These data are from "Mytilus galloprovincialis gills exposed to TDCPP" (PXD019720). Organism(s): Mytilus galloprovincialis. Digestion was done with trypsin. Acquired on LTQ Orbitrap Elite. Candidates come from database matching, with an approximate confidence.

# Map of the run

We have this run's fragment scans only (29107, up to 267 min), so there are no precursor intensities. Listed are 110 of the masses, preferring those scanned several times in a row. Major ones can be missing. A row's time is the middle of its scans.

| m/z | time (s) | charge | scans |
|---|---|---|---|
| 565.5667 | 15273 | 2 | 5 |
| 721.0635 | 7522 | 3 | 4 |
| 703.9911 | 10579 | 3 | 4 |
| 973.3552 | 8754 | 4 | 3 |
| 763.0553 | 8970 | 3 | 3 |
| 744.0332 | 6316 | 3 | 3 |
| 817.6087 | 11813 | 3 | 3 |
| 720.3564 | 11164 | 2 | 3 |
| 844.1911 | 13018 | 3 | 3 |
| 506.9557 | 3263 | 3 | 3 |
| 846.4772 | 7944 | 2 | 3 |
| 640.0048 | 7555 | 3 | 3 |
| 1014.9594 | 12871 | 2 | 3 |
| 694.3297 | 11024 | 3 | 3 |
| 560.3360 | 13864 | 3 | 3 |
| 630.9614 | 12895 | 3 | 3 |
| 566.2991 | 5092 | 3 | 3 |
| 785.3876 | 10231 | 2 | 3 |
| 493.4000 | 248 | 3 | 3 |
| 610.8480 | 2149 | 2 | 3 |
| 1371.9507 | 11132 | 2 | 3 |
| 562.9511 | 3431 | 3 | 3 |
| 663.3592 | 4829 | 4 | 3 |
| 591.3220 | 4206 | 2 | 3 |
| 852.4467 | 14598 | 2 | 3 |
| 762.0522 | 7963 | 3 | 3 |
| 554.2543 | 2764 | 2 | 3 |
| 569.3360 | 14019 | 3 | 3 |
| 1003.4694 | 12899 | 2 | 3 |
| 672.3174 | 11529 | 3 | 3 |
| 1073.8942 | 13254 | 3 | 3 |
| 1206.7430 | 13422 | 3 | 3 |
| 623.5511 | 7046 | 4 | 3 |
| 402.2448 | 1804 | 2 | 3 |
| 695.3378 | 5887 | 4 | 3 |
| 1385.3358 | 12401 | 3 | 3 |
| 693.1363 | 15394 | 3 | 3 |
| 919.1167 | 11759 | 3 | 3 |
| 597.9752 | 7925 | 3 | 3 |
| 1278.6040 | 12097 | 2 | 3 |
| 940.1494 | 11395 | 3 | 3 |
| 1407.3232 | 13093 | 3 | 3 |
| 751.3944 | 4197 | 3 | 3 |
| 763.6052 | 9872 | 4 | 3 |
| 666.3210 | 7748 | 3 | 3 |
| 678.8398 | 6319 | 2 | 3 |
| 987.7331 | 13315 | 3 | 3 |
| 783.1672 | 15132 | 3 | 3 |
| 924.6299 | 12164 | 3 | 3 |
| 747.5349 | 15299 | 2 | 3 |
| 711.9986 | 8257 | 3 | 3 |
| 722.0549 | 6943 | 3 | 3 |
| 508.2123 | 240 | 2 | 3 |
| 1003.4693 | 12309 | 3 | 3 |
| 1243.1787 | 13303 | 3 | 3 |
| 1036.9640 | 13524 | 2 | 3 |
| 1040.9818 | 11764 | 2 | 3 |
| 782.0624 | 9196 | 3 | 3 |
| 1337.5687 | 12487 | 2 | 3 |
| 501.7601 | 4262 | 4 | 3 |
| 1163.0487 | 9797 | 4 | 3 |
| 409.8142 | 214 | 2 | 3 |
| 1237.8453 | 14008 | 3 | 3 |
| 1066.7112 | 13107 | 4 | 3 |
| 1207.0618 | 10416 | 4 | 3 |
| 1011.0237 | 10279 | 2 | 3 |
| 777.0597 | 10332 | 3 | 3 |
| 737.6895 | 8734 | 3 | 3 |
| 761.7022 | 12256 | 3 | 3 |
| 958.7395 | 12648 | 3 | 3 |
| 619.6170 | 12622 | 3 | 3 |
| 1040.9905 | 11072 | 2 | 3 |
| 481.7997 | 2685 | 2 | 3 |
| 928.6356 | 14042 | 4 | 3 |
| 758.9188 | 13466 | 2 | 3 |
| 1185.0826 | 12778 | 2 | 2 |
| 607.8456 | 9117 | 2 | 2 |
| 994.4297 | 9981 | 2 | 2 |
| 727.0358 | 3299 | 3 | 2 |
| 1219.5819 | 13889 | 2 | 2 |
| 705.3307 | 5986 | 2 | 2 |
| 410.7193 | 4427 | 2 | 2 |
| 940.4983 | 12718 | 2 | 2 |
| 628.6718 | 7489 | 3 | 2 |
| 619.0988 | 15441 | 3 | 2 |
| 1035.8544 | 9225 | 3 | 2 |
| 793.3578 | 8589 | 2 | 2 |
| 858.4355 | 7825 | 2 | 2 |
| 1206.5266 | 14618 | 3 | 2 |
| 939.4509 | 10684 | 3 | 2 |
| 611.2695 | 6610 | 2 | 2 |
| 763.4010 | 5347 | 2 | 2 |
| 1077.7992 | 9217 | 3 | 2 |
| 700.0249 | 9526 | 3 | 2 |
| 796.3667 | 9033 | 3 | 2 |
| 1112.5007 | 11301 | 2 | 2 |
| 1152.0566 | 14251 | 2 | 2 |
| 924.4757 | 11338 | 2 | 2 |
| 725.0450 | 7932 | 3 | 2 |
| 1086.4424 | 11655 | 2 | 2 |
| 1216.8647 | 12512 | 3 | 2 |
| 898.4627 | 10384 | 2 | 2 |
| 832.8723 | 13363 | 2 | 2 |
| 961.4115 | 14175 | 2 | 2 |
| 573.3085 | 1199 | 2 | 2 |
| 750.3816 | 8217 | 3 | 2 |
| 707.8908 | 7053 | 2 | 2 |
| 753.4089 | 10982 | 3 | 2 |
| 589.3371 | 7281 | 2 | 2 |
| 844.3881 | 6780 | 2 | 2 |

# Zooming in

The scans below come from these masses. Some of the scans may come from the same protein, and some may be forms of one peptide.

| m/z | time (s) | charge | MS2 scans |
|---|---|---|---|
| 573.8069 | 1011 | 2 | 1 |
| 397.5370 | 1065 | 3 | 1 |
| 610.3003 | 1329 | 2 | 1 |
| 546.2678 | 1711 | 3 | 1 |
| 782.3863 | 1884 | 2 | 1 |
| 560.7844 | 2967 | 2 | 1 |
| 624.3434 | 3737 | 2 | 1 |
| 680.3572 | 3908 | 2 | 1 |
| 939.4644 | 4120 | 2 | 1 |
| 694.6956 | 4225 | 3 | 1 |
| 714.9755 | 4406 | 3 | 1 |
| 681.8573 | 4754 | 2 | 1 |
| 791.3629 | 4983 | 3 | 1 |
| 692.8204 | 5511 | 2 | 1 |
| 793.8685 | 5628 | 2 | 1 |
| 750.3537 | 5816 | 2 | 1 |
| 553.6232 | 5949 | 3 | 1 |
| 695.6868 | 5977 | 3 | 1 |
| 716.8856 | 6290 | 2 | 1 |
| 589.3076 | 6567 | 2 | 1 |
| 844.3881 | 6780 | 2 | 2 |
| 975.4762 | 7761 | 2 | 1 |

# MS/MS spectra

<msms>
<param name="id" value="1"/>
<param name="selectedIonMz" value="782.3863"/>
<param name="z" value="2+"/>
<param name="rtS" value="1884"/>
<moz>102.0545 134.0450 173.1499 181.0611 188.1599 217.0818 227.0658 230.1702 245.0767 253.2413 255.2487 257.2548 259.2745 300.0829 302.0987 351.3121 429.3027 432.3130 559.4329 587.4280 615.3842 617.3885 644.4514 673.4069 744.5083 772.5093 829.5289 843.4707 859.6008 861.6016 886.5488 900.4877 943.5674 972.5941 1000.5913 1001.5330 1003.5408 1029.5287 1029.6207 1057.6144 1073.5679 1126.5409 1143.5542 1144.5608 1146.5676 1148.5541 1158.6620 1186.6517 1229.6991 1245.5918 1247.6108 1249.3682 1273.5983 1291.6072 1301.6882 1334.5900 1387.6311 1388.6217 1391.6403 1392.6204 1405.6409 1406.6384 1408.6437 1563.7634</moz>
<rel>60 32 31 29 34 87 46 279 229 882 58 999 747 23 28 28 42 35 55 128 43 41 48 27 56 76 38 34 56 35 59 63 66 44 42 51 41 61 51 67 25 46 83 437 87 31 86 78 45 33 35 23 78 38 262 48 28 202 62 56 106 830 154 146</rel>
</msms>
Shortlist:
* (tmt)-K(tmt)GQGGGGGEDED (0.99)
Source protein: Small ribosomal subunit protein uS4 (MGAL_10B044863, A0A8B6H5I1)
Fragment ions: 230.1702 -> tag ion, 1301.6882 -> b10, 245.0767 -> y2-H2O, 1563.7634 -> precursor, 587.4280 -> b1, 1158.6620 -> a9, 1186.6517 -> b9, 772.5093 -> b3, 1057.6144 -> b8, 943.5674 -> b6, 102.0545 -> imm E, 886.5488 -> b5, 744.5083 -> a3, 559.4329 -> a1, 1029.6207 -> a8, 644.4514 -> b2, 972.5941 -> a7, 1000.5913 -> b7, 829.5289 -> b4, 134.0450 -> y1

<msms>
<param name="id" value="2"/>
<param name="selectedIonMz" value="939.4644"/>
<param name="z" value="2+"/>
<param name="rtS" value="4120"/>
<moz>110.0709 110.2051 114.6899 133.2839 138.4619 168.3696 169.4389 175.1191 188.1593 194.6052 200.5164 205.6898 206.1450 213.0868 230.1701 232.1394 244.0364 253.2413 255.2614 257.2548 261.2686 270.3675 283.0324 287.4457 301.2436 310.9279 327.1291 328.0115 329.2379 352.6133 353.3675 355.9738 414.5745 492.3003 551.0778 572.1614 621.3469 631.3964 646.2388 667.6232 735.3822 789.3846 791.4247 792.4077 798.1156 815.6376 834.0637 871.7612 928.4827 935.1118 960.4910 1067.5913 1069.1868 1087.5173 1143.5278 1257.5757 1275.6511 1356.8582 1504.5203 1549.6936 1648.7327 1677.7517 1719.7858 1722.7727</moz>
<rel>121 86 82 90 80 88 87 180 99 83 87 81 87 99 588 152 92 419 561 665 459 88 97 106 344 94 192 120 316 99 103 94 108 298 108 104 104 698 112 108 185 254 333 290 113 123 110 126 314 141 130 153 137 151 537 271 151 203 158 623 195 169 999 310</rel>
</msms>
Shortlist:
* (tmt)-VYENGPAEQTAQEGR (0.99)
Source protein: RNA helicase (MGAL_10B055358, A0A8B6C6W9)
Fragment ions: 1549.6936 -> y14, 230.1701 -> tag ion, 1143.5278 -> y11, 301.2436 -> a1, 329.2379 -> b1, 492.3003 -> b2, 792.4077 -> b5, 1257.5757 -> y12, 789.3846 -> y7, 735.3822 -> b4, 175.1191 -> y1, 232.1394 -> y2, 960.4910 -> b7, 621.3469 -> b3

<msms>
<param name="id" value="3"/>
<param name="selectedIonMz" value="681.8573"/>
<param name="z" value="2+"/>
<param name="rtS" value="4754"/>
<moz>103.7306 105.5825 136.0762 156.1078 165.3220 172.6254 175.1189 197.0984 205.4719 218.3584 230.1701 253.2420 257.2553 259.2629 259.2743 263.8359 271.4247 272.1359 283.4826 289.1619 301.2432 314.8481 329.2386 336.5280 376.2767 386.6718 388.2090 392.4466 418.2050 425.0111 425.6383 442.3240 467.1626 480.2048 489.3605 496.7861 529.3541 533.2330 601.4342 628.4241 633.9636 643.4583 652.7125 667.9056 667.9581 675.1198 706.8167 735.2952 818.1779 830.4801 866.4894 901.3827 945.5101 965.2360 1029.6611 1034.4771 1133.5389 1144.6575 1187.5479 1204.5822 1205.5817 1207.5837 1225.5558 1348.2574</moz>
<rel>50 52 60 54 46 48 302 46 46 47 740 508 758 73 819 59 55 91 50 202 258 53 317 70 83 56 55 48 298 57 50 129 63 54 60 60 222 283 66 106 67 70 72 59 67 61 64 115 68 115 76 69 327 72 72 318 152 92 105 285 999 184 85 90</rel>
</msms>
Shortlist:
* (tmt)-VISVSDDENR (0.99)
Source protein: 5'-3' exoribonuclease 1 (MGAL_10B011686, A0A8B6FU85)
Fragment ions: 230.1701 -> tag ion, 945.5101 -> b7, 1034.4771 -> y9, 329.2386 -> b1, 175.1189 -> y1, 418.2050 -> y3, 533.2330 -> y4, 301.2432 -> a1, 529.3541 -> b3, 289.1619 -> y2, 442.3240 -> b2, 830.4801 -> b6, 735.2952 -> y6, 628.4241 -> b4, 272.1359 -> y2-NH3

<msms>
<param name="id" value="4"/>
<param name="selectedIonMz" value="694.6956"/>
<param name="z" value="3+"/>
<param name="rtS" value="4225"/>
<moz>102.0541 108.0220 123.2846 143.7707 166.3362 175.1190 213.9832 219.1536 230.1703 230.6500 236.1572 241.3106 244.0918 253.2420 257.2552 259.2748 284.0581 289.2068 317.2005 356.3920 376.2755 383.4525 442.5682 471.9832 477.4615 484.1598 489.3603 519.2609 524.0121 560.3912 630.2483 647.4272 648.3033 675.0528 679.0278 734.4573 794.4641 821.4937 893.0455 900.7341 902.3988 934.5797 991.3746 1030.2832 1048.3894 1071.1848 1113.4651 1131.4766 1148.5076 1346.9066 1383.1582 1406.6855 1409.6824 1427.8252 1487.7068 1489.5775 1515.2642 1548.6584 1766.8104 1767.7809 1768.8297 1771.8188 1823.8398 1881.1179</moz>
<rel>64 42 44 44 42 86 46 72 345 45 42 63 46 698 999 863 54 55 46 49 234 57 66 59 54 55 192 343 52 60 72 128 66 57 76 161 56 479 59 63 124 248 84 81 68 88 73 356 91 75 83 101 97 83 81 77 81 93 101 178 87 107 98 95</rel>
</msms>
Shortlist:
* (tmt)-SSDERDNDISSSAIK(tmt) (0.99)
Source protein: Phosphoinositide phospholipase C (MGAL_10B076916, A0A8B6EKP0)
Fragment ions: 821.4937 -> y6, 1131.4766 -> b8-NH3, 230.1703 -> tag ion, 519.2609 -> b3, 934.5797 -> y7, 376.2755 -> y1, 489.3603 -> y2, 734.4573 -> y5, 647.4272 -> y4, 902.3988 -> b6-NH3, 1148.5076 -> b8, 648.3033 -> b4, 102.0541 -> imm E, 560.3912 -> y3, 289.2068 -> a1, 317.2005 -> b1

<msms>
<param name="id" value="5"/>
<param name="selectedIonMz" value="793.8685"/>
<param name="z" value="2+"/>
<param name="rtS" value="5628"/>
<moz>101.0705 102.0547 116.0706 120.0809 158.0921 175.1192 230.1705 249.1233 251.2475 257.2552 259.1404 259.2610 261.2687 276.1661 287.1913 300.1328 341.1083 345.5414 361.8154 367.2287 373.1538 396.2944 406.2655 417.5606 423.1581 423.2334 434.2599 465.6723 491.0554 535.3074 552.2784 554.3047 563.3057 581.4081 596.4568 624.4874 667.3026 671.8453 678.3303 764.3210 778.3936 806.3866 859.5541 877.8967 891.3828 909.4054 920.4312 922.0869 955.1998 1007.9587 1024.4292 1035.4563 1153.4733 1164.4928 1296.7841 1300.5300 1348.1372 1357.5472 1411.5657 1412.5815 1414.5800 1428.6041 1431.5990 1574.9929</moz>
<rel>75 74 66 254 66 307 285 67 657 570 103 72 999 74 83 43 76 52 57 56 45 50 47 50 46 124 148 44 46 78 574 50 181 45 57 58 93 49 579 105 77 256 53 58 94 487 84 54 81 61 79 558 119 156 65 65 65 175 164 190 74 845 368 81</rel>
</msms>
Shortlist:
* (tmt)-GFEDQNDEFTR (0.99)
Source protein: Uncharacterized protein (AM593_02236, A0A3L5TRE2)
Fragment ions: 678.3303 -> b4, 552.2784 -> y4, 1035.4563 -> b7, 909.4054 -> y7, 175.1192 -> y1, 230.1705 -> tag ion, 806.3866 -> b5, 120.0809 -> imm F, 563.3057 -> b3, 1164.4928 -> b8, 434.2599 -> b2, 423.2334 -> y3, 1153.4733 -> y9, 764.3210 -> y6-NH3, 259.1404 -> y2-NH3, 667.3026 -> y5, 920.4312 -> b6, 287.1913 -> b1, 1024.4292 -> y8, 535.3074 -> a3, 778.3936 -> a5, 101.0705 -> imm Q, 102.0547 -> imm E, 276.1661 -> y2, 249.1233 -> FT internal, 158.0921 -> y1-NH3, 1300.5300 -> y10, 406.2655 -> a2

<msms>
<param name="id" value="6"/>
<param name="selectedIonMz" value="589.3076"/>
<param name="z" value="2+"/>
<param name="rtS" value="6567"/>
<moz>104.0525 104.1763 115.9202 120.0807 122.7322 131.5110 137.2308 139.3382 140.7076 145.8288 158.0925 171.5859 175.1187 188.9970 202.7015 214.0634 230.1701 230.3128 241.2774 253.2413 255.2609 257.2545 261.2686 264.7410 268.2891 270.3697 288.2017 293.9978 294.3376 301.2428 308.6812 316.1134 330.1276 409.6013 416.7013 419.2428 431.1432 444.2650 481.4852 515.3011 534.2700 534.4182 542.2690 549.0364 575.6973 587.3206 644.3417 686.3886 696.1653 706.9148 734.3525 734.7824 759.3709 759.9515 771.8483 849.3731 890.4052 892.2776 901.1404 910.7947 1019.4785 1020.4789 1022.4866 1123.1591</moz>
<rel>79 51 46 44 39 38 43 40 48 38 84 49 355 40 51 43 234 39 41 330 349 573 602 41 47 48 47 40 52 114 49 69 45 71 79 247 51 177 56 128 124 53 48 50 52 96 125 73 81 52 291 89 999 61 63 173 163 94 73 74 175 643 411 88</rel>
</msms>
Shortlist:
* (tmt)-VDAEDMLR (0.99)
Source protein: Phosphoinositide phospholipase C (MGAL_10B076916, A0A8B6EKP0)
Fragment ions: 759.3709 -> b5, 175.1187 -> y1, 734.3525 -> y6, 419.2428 -> y3, 230.1701 -> tag ion, 444.2650 -> b2, 849.3731 -> y7, 890.4052 -> b6, 515.3011 -> b3, 644.3417 -> b4, 534.2700 -> y4, 301.2428 -> a1, 158.0925 -> y1-NH3, 104.0525 -> imm M, 316.1134 -> DAE internal, 431.1432 -> DAED internal, 288.2017 -> y2

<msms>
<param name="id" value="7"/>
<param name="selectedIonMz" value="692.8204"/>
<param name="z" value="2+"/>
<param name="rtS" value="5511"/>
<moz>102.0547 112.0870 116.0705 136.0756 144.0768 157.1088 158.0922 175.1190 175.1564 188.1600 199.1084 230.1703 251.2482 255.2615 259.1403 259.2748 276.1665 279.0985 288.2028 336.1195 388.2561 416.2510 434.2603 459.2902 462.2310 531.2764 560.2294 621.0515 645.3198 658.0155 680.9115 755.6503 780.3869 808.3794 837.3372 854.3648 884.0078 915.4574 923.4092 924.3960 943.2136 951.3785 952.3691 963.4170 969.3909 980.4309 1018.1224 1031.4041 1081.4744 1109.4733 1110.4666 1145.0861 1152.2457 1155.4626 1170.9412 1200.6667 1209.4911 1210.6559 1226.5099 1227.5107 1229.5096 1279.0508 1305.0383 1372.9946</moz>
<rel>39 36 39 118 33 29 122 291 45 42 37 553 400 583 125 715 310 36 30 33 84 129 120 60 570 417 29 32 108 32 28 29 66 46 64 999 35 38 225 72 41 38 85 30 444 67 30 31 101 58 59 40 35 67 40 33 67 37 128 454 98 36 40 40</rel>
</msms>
Shortlist:
* (tmt)-WN(deam)GGYDGETR (0.99)
Source protein: Uncharacterized protein (MGAL_10B064534, A0A8B6EUQ5)
Fragment ions: 854.3648 -> y8, 462.2310 -> y4, 230.1703 -> tag ion, 969.3909 -> y9, 531.2764 -> b2, 276.1665 -> y2, 175.1190 -> y1, 923.4092 -> b6, 416.2510 -> b1, 259.1403 -> y2-NH3, 158.0922 -> y1-NH3, 136.0756 -> imm Y, 645.3198 -> b4, 1081.4744 -> a8, 952.3691 -> y9-NH3, 388.2561 -> a1, 980.4309 -> b7, 780.3869 -> a5, 837.3372 -> y8-NH3, 1109.4733 -> b8, 808.3794 -> b5, 102.0547 -> imm E, 951.3785 -> y9-H2O, 112.0870 -> imm R-NH3, 279.0985 -> YD internal, 336.1195 -> GYD internal, 560.2294 -> y5-NH3, 157.1088 -> y1-H2O

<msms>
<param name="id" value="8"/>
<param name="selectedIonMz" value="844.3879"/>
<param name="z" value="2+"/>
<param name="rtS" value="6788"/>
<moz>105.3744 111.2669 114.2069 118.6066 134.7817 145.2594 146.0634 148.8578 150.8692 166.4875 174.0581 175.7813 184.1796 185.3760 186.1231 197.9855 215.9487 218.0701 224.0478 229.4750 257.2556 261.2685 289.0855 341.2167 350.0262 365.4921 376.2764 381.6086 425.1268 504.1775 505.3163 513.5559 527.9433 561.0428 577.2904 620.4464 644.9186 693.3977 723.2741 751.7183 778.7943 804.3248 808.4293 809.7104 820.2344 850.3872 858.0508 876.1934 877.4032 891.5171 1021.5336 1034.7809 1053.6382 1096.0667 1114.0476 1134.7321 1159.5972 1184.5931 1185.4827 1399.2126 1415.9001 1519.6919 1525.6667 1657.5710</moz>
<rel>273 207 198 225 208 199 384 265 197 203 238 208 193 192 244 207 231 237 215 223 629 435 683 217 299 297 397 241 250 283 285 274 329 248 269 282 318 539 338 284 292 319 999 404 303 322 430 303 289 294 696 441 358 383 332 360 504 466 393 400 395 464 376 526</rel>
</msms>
Shortlist:
* (ac)-MDSQYNVDSTEK(tmt) (0.99)
Source protein: MARVEL domain-containing protein (MGAL_10B032406, A0A8B6BF41)
Fragment ions: 808.4293 -> y5, 1021.5336 -> y7, 289.0855 -> b2, 693.3977 -> y4, 1184.5931 -> y8, 376.2764 -> y1, 146.0634 -> a1, 505.3163 -> y2, 504.1775 -> b4, 174.0581 -> b1

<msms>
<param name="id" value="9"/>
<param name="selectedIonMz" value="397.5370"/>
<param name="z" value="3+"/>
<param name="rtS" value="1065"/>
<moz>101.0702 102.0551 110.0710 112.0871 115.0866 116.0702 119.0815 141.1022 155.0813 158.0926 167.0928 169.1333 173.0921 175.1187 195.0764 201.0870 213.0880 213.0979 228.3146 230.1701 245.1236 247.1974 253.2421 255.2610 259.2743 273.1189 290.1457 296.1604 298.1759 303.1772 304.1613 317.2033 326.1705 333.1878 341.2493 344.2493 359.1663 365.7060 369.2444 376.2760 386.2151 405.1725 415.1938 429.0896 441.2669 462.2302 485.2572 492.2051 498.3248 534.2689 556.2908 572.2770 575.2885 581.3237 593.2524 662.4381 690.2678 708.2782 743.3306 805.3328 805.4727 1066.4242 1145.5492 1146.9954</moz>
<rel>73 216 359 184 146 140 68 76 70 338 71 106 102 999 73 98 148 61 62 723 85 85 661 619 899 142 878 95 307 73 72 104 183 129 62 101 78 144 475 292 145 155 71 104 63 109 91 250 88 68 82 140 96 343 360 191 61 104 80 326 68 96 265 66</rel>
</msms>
Shortlist:
* (tmt)-RPDTSDDR (0.99)
Source protein: Zinc finger RNA-binding protein (MGAL_10B066543, A0A8B6FFE1)
Fragment ions: 175.1187 -> y1, 290.1457 -> y2, 230.1701 -> tag ion, 593.2524 -> y5, 581.3237 -> b3-NH3, 158.0926 -> y1-NH3, 805.3328 -> y7, 492.2051 -> y4, 112.0871 -> imm R-NH3, 405.1725 -> y3, 273.1189 -> y2-NH3, 708.2782 -> y6, 690.2678 -> y6-H2O

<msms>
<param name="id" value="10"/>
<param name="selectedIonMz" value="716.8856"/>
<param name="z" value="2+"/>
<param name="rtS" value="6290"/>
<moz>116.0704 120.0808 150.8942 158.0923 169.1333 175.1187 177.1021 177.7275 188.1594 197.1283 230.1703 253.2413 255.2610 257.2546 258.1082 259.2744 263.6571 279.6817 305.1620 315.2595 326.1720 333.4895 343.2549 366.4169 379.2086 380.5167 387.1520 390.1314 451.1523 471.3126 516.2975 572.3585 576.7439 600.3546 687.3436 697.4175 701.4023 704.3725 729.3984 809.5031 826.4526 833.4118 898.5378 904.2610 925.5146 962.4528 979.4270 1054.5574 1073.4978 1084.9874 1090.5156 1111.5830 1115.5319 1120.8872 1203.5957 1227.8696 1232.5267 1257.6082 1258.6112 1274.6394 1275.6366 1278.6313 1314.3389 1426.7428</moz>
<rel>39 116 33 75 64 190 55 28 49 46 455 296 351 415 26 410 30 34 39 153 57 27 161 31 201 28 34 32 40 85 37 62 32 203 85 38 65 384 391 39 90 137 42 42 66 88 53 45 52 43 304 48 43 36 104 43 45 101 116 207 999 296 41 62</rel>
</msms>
Shortlist:
* (tmt)-IQEEPVEGFR (0.99)
Source protein: Ubiquitin-conjugating enzyme E2 R (MGAL_10B037154, A0A8B6ED43)
Fragment ions: 230.1703 -> tag ion, 729.3984 -> b4, 704.3725 -> y6, 1090.5156 -> y9, 600.3546 -> b3, 379.2086 -> y3, 175.1187 -> y1, 343.2549 -> b1, 315.2595 -> a1, 833.4118 -> y7, 120.0808 -> imm F, 826.4526 -> b5, 962.4528 -> y8, 687.3436 -> y6-NH3, 471.3126 -> b2, 158.0923 -> y1-NH3, 925.5146 -> b6, 701.4023 -> a4, 572.3585 -> a3, 326.1720 -> EPV internal, 1073.4978 -> y9-NH3, 1111.5830 -> b8, 1054.5574 -> b7, 305.1620 -> y2-NH3, 387.1520 -> QEE internal

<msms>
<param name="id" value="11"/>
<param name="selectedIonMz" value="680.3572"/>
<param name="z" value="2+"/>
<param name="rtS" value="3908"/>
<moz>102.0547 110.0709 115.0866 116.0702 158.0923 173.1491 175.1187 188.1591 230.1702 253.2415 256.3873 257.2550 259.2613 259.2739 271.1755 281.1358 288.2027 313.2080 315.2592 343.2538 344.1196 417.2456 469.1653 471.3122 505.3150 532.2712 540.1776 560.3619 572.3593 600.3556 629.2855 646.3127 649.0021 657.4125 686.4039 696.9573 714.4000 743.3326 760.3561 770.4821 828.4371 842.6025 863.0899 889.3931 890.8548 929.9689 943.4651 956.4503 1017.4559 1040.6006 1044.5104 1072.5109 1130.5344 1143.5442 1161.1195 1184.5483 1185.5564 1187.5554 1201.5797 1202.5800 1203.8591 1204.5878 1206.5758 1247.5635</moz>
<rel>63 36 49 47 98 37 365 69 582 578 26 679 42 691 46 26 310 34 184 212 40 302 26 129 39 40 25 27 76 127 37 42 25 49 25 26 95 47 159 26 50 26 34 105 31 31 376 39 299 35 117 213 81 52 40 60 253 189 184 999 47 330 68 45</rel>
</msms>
Shortlist:
* (tmt)-IQENNDELR (0.99)
Source protein: Tropomodulin (MGAL_10B039014, A0A8B6EPT1)
Fragment ions: 230.1702 -> tag ion, 943.4651 -> b6, 175.1187 -> y1, 288.2027 -> y2, 417.2456 -> y3, 1017.4559 -> y8, 1072.5109 -> b7, 343.2538 -> b1, 315.2592 -> a1, 760.3561 -> y6, 471.3122 -> b2, 600.3556 -> b3, 1044.5104 -> a7, 889.3931 -> y7, 158.0923 -> y1-NH3, 714.4000 -> b4, 572.3593 -> a3, 102.0547 -> imm E, 828.4371 -> b5, 743.3326 -> y6-NH3, 271.1755 -> y2-NH3, 646.3127 -> y5, 532.2712 -> y4, 344.1196 -> NND internal, 629.2855 -> y5-NH3, 686.4039 -> a4

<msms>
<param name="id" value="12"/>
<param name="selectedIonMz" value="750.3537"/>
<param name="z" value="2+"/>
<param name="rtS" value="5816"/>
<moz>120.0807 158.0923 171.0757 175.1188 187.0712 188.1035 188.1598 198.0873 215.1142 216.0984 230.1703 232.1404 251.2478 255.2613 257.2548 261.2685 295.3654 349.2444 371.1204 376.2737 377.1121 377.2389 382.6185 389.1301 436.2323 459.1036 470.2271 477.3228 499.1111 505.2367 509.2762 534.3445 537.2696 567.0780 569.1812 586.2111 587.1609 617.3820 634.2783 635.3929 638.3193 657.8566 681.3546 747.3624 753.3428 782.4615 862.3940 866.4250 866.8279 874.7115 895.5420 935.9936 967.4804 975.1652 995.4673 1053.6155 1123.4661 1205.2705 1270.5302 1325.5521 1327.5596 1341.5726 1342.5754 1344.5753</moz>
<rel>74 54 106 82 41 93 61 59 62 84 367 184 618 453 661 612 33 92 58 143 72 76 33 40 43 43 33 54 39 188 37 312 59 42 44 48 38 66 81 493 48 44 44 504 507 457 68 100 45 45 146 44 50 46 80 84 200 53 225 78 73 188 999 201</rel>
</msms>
Shortlist:
* (tmt)-FC(cam)TDIESGEGR (0.99)
Source protein: Golgi apparatus protein 1 (MGAL_10B091160, A0A8B6HJY5)
Fragment ions: 753.3428 -> b4, 747.3624 -> y7, 230.1703 -> tag ion, 1123.4661 -> y10, 505.2367 -> y5, 232.1404 -> y2, 866.4250 -> b5, 349.2444 -> a1, 175.1188 -> y1, 634.2783 -> y6, 995.4673 -> b6, 377.2389 -> b1, 120.0807 -> imm F, 377.1121 -> C(cam)TD internal, 862.3940 -> y8, 215.1142 -> y2-NH3, 537.2696 -> b2, 158.0923 -> y1-NH3, 967.4804 -> a6, 638.3193 -> b3, 509.2762 -> a2

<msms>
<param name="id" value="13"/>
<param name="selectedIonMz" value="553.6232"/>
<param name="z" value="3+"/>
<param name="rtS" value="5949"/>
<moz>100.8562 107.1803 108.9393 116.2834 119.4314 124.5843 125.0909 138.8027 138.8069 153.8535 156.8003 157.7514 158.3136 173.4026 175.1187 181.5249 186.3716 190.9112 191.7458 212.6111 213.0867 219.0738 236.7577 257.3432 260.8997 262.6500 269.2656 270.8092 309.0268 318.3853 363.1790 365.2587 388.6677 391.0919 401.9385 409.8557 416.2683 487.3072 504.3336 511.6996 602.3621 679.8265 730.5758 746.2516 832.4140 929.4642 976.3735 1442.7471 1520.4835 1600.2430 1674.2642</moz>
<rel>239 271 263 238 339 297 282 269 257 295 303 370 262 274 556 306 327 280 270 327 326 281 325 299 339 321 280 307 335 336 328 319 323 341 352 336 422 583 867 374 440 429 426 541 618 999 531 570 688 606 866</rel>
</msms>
Shortlist:
* (tmt)-VSAQDPDDNSILR (0.99)
Source protein: cellulase (MGAL_10B058072, A0A8B6CAT4)
Fragment ions: 929.4642 -> y8, 832.4140 -> y7, 487.3072 -> b3, 175.1187 -> y1, 602.3621 -> y5, 416.2683 -> b2

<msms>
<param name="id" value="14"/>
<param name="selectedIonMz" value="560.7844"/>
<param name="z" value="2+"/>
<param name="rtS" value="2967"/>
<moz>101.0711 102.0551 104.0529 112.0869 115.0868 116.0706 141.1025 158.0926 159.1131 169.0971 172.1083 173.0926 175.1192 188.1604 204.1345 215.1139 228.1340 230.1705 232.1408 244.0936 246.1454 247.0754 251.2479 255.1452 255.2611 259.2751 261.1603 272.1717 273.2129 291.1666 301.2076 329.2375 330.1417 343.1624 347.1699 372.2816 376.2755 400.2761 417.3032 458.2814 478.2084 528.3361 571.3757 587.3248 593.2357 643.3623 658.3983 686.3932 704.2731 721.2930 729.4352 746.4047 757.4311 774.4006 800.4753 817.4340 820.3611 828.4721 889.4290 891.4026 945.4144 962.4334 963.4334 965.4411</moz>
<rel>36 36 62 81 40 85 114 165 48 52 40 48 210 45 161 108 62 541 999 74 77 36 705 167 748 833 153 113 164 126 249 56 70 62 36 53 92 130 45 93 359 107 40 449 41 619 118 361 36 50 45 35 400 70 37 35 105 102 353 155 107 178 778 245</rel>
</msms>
Shortlist:
* (tmt)-AVQDMDGR (0.99)
Source protein: Splicing factor, arginine/serine-rich 7 (MGAL_10B045372, A0A8B6EBA2)
Fragment ions: 232.1408 -> y2, 643.3623 -> b4, 230.1705 -> tag ion, 478.2084 -> y4, 889.4290 -> b6, 301.2076 -> b1, 175.1192 -> y1, 158.0926 -> y1-NH3, 273.2129 -> a1, 400.2761 -> b2, 215.1139 -> y2-NH3, 528.3361 -> b3, 820.3611 -> y7, 112.0869 -> imm R-NH3, 330.1417 -> y3-NH3, 774.4006 -> b5, 343.1624 -> VQD internal, 104.0529 -> imm M, 372.2816 -> a2, 721.2930 -> y6, 593.2357 -> y5, 101.0711 -> imm Q, 704.2731 -> y6-NH3, 347.1699 -> y3, 746.4047 -> a5

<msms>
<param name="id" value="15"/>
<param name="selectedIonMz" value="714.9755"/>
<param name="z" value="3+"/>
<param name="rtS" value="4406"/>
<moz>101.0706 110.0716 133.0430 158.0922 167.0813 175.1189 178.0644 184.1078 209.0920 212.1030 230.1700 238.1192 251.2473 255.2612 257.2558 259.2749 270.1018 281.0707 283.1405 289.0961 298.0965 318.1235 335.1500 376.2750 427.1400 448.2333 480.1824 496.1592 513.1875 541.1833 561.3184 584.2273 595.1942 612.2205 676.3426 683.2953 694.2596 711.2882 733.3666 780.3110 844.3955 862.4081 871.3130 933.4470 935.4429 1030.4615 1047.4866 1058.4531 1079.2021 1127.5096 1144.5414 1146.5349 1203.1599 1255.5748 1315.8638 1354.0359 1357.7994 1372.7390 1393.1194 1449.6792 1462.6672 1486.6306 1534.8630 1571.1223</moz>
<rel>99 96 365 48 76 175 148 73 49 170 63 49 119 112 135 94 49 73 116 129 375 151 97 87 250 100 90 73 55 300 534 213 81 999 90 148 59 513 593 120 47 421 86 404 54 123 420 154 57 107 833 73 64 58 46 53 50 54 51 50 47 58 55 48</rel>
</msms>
Shortlist:
* C(cam)HENAVC(cam)QPNAEGDLLC(cam)R (0.99)
Source protein: Uncharacterized protein (MGAL_10B020862, A0A8B6ERS9)
Fragment ions: 612.2205 -> b5, 1144.5414 -> y10, 733.3666 -> y6, 561.3184 -> y4, 711.2882 -> b6, 862.4081 -> y7, 1047.4866 -> y9, 933.4470 -> y8, 298.0965 -> b2, 133.0430 -> a1, 541.1833 -> b4, 427.1400 -> b3, 584.2273 -> a5, 175.1189 -> y1, 212.1030 -> PN internal, 318.1235 -> y2-NH3, 683.2953 -> a6, 289.0961 -> C(cam)Q internal, 1030.4615 -> y9-NH3, 283.1405 -> PNA internal, 1127.5096 -> y10-NH3, 448.2333 -> y3, 101.0706 -> imm Q, 335.1500 -> y2, 110.0716 -> imm H, 676.3426 -> y5, 871.3130 -> b7, 595.1942 -> b5-NH3, 184.1078 -> PN-CO internal, 694.2596 -> b6-NH3, 1255.5748 -> y11-NH3, 513.1875 -> a4, 270.1018 -> a2, 158.0922 -> y1-NH3, 844.3955 -> y7-H2O

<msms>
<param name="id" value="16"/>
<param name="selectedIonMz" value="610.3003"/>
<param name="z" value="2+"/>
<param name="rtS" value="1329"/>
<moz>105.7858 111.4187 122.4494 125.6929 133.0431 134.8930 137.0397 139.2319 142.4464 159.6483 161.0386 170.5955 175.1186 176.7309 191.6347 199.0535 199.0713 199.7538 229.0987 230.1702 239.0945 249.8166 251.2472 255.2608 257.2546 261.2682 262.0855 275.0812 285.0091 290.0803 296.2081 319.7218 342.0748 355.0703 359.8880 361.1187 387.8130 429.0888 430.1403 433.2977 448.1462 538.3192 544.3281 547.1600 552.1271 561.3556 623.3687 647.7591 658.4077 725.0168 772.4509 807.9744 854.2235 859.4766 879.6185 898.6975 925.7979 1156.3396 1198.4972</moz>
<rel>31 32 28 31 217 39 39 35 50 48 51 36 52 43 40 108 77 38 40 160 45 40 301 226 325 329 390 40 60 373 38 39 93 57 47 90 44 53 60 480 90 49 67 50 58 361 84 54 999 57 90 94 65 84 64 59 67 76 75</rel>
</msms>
Shortlist:
* C(cam)EASNPQGK(tmt) (0.99)
Source protein: Contactin 1 (MGAL_10B010122, A0A8B6E9I2)
Fragment ions: 658.4077 -> y4, 433.2977 -> y2, 262.0855 -> a2, 290.0803 -> b2, 561.3556 -> y3, 133.0431 -> a1, 230.1702 -> tag ion, 361.1187 -> b3, 772.4509 -> y5, 448.1462 -> b4, 859.4766 -> y6, 544.3281 -> y3-NH3, 430.1403 -> b4-H2O

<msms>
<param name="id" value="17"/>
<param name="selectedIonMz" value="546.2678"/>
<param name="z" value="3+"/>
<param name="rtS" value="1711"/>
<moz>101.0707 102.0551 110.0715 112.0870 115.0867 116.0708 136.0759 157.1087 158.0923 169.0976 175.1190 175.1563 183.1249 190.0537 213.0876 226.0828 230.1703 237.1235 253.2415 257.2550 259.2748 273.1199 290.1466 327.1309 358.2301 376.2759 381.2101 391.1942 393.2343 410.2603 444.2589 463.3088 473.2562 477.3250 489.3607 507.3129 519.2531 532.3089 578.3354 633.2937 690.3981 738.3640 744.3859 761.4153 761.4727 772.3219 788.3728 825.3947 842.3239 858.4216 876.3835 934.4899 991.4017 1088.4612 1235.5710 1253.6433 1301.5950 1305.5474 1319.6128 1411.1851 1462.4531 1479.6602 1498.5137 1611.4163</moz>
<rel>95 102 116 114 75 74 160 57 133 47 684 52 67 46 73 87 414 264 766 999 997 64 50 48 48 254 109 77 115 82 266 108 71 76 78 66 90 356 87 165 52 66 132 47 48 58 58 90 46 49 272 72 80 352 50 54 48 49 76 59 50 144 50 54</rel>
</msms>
Shortlist:
* (tmt)-YRPDNENQTDR (0.99)
Source protein: SOWAHA-C winged helix-turn-helix domain-containing protein (MGAL_10B068090, A0A8B6E649)
Fragment ions: 175.1190 -> y1, 230.1703 -> tag ion, 532.3089 -> b2-NH3, 1088.4612 -> y9, 876.3835 -> y7, 633.2937 -> y5, 136.0759 -> imm Y, 158.0923 -> y1-NH3, 744.3859 -> b4-NH3, 393.2343 -> b1, 112.0870 -> imm R-NH3, 381.2101 -> b4 2+, 102.0551 -> imm E, 101.0707 -> imm Q, 519.2531 -> y4, 991.4017 -> y8, 391.1942 -> y3, 273.1199 -> y2-NH3, 157.1087 -> y1-H2O, 290.1466 -> y2, 327.1309 -> PDN internal, 761.4153 -> b4

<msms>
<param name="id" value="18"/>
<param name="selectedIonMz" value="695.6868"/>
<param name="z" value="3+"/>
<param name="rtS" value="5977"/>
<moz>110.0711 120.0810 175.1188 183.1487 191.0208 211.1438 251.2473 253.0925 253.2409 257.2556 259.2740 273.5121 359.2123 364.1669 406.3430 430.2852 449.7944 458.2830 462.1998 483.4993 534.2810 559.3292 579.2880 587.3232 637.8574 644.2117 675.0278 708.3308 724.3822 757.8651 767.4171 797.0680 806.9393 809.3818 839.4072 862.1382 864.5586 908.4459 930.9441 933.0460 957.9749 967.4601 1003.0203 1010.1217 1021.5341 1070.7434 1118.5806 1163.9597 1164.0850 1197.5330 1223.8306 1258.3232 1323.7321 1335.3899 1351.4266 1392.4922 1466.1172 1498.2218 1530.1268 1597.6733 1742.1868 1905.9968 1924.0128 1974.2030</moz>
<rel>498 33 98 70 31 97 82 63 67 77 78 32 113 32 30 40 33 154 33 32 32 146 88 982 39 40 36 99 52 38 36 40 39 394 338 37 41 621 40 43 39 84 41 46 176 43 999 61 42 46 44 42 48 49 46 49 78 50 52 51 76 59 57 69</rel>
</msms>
Shortlist:
* (tmt)-EVEHDQPIVTEFQER (0.99)
Source protein: Uncharacterized protein (MGAL_10B019303, A0A8B6C9C6)
Fragment ions: 1118.5806 -> y9, 587.3232 -> b3, 908.4459 -> y7, 110.0711 -> imm H, 809.3818 -> y6, 839.4072 -> b5, 1021.5341 -> y8, 458.2830 -> b2, 559.3292 -> a3, 359.2123 -> b1, 708.3308 -> y5, 175.1188 -> y1, 211.1438 -> PI internal, 579.2880 -> y4, 967.4601 -> b6, 183.1487 -> PI-CO internal, 253.0925 -> HD internal, 724.3822 -> b4, 430.2852 -> a2, 120.0810 -> imm F

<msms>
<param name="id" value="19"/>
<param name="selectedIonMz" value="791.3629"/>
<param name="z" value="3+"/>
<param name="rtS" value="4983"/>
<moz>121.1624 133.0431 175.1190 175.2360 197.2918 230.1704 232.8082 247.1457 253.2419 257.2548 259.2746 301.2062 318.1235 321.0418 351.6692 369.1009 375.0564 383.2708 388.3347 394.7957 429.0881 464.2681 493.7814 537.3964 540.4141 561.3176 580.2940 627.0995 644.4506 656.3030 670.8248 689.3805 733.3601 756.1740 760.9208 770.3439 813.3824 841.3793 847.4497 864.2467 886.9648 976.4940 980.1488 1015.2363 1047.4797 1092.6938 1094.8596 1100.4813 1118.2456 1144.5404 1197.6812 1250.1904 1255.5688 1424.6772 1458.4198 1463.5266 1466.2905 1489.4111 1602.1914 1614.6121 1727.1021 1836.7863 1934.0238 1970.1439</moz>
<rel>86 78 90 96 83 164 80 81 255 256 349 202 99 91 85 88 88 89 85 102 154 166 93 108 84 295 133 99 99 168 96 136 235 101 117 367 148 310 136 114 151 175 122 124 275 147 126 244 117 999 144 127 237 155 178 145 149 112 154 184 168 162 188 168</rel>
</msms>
Against scan 15, this peptide measures about 229.16 Da heavier. The peaks in common include scan 15's y1, y4, y6, y9 and y10. Shifted by that mass: that scan's b3 to 656.3030, b4 to 770.3439, b5 to 841.3793, b7 to 1100.4813.
Shortlist:
* (tmt)-C(cam)HENAVC(cam)QPNAEGDLLC(cam)R (0.99)
Source protein: Uncharacterized protein (MGAL_10B020862, A0A8B6ERS9)
Fragment ions: 1144.5404 -> y10, 770.3439 -> b4, 841.3793 -> b5, 561.3176 -> y4, 1047.4797 -> y9, 1100.4813 -> b7, 1255.5688 -> y11-NH3, 733.3601 -> y6, 656.3030 -> b3, 230.1704 -> tag ion, 813.3824 -> a5, 318.1235 -> y2-NH3, 175.1190 -> y1, 133.0431 -> imm C(cam)

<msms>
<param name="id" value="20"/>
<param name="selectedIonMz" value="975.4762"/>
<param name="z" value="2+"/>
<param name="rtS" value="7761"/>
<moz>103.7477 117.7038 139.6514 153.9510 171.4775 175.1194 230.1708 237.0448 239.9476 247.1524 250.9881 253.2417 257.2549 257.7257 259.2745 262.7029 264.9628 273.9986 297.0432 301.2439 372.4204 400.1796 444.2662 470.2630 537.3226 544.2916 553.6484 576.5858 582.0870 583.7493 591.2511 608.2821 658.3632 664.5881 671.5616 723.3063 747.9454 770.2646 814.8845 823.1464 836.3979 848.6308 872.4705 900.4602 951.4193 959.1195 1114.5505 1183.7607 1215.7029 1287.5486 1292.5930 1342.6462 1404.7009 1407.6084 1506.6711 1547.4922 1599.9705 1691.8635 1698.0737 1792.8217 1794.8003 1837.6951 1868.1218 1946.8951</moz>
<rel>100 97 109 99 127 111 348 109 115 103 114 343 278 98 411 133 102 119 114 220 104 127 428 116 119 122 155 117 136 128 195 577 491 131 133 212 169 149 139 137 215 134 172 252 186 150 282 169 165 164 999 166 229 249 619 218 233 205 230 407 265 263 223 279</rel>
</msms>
Shortlist:
* (tmt)-VDVN(deam)GNAVDIDMTNSR (0.99)
Source protein: Hemicentin (MGAL_10B052986, A0A8B6GHQ6)
Fragment ions: 1292.5930 -> y12, 1506.6711 -> y14, 608.2821 -> y5, 658.3632 -> b4, 444.2662 -> b2, 230.1708 -> tag ion, 1114.5505 -> b9, 900.4602 -> b7, 1407.6084 -> y13, 301.2439 -> a1, 836.3979 -> y7, 723.3063 -> y6, 591.2511 -> y5-NH3, 951.4193 -> y8, 872.4705 -> a7, 1342.6462 -> b11, 400.1796 -> NAVD internal, 175.1194 -> y1

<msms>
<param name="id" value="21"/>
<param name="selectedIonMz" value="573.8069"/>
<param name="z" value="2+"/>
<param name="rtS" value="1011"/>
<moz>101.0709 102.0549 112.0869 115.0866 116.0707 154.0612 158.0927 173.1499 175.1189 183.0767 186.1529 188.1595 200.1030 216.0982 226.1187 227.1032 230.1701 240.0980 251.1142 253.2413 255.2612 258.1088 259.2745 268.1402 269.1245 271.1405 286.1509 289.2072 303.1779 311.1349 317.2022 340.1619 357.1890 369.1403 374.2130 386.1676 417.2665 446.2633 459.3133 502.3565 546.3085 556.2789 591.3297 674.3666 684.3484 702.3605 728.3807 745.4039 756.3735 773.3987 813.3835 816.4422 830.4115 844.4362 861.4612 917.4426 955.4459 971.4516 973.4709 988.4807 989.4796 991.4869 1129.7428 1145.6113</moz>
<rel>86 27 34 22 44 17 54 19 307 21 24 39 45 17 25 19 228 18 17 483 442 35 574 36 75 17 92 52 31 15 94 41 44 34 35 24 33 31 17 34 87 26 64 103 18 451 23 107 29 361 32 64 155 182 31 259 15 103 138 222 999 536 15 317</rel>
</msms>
Shortlist:
* (tmt)-SQEQAAQR (0.95)
Source protein: Ubiquilin-4 (MGAL_10B000573, A0A8B6EZ75)
Fragment ions: 702.3605 -> b4, 773.3987 -> b5, 175.1189 -> y1, 230.1701 -> tag ion, 844.4362 -> b6, 830.4115 -> y7, 745.4039 -> a5, 674.3666 -> a4, 317.2022 -> b1, 286.1509 -> y2-NH3, 546.3085 -> a3, 101.0709 -> imm Q, 816.4422 -> a6, 158.0927 -> y1-NH3, 289.2072 -> a1, 357.1890 -> y3-NH3, 374.2130 -> y3, 112.0869 -> imm R-NH3, 417.2665 -> a2, 813.3835 -> y7-NH3, 303.1779 -> y2, 756.3735 -> b5-NH3, 102.0549 -> imm E, 556.2789 -> y5-NH3, 386.1676 -> QEQ internal, 684.3484 -> b4-H2O, 271.1405 -> QAA internal

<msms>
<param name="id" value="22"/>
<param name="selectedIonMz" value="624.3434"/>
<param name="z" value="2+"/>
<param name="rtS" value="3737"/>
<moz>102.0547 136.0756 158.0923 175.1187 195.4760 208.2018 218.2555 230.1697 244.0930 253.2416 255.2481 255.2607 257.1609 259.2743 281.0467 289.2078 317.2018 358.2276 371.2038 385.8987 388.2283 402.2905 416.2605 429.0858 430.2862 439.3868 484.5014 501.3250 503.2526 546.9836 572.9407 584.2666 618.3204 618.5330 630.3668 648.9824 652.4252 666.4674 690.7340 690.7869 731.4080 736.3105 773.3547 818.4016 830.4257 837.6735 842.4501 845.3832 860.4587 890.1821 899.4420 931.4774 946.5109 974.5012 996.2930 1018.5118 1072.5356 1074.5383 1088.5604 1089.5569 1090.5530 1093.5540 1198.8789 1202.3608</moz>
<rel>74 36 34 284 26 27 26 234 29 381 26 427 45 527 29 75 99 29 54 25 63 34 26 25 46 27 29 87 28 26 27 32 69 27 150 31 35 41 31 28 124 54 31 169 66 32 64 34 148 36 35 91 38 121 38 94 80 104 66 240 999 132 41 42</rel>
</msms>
Shortlist:
* (tmt)-SLAETENVR (0.99)
Source protein: GrpE protein homolog (MGAL_10B018564, A0A8B6D5P6)
Fragment ions: 175.1187 -> y1, 230.1697 -> tag ion, 818.4016 -> y7, 630.3668 -> b4, 860.4587 -> b6, 731.4080 -> b5, 974.5012 -> b7, 317.2018 -> b1, 931.4774 -> y8, 501.3250 -> b3, 289.2078 -> a1, 102.0547 -> imm E, 618.3204 -> y5, 842.4501 -> b6-H2O, 388.2283 -> y3, 371.2038 -> y3-NH3, 430.2862 -> b2, 257.1609 -> y2-NH3, 402.2905 -> a2, 158.0923 -> y1-NH3

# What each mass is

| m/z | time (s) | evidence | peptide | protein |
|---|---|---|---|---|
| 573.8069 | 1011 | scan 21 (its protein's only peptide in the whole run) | (tmt)-SQEQAAQR | Ubiquilin-4 (A0A8B6EZ75) (rests on one peptide) |
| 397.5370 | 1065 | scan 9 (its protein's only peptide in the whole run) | (tmt)-RPDTSDDR | Zinc finger RNA-binding protein (A0A8B6FFE1) (rests on one peptide) |
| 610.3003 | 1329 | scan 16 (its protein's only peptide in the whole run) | C(cam)EASNPQGK(tmt) | Contactin 1 (A0A8B6E9I2) (rests on one peptide) |
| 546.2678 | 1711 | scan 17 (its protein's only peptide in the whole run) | (tmt)-YRPDNENQTDR | SOWAHA-C winged helix-turn-helix domain-containing protein (A0A8B6E649) (rests on one peptide) |
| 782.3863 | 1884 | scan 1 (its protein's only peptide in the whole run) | (tmt)-K(tmt)GQGGGGGEDED | Small ribosomal subunit protein uS4 (A0A8B6H5I1) (rests on one peptide) |
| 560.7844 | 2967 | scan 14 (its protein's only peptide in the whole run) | (tmt)-AVQDMDGR | Splicing factor, arginine/serine-rich 7 (A0A8B6EBA2) (rests on one peptide) |
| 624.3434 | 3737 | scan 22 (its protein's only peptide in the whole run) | (tmt)-SLAETENVR | GrpE protein homolog (A0A8B6D5P6) (rests on one peptide) |
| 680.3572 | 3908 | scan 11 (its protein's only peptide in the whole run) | (tmt)-IQENNDELR | Tropomodulin (A0A8B6EPT1) (rests on one peptide) |
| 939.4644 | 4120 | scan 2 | (tmt)-VYENGPAEQTAQEGR | RNA helicase (A0A8B6C6W9) |
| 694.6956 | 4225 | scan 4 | (tmt)-SSDERDNDISSSAIK(tmt) | Phosphoinositide phospholipase C (A0A8B6EKP0) |
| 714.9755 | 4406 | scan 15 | C(cam)HENAVC(cam)QPNAEGDLLC(cam)R | Uncharacterized protein (A0A8B6ERS9) |
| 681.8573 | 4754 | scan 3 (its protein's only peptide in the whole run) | (tmt)-VISVSDDENR | 5'-3' exoribonuclease 1 (A0A8B6FU85) (rests on one peptide) |
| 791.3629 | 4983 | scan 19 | (tmt)-C(cam)HENAVC(cam)QPNAEGDLLC(cam)R | Uncharacterized protein (A0A8B6ERS9) |
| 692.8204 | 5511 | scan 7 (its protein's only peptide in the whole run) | (tmt)-WN(deam)GGYDGETR | Uncharacterized protein (A0A8B6EUQ5) (rests on one peptide) |
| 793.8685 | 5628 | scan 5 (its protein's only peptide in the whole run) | (tmt)-GFEDQNDEFTR | Uncharacterized protein (A0A3L5TRE2) (rests on one peptide) |
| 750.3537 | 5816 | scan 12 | (tmt)-FC(cam)TDIESGEGR | Golgi apparatus protein 1 (A0A8B6HJY5) |
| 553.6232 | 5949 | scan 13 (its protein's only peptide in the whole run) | (tmt)-VSAQDPDDNSILR | cellulase (A0A8B6CAT4) (rests on one peptide) |
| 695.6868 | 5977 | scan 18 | (tmt)-EVEHDQPIVTEFQER | Uncharacterized protein (A0A8B6C9C6) |
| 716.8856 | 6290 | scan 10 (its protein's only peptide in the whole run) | (tmt)-IQEEPVEGFR | Ubiquitin-conjugating enzyme E2 R (A0A8B6ED43) (rests on one peptide) |
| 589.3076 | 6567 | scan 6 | (tmt)-VDAEDMLR | Phosphoinositide phospholipase C (A0A8B6EKP0) |
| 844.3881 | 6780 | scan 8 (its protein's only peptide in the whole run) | (ac)-MDSQYNVDSTEK(tmt) | MARVEL domain-containing protein (A0A8B6BF41) (rests on one peptide) |
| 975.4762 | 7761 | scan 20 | (tmt)-VDVN(deam)GNAVDIDMTNSR | Hemicentin (A0A8B6GHQ6) |

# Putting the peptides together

- Scans 4 and 6: 2 peptides of Phosphoinositide phospholipase C (MGAL_10B076916, A0A8B6EKP0). These scans cover residues 374-388 and 572-579 of its 1321 residues.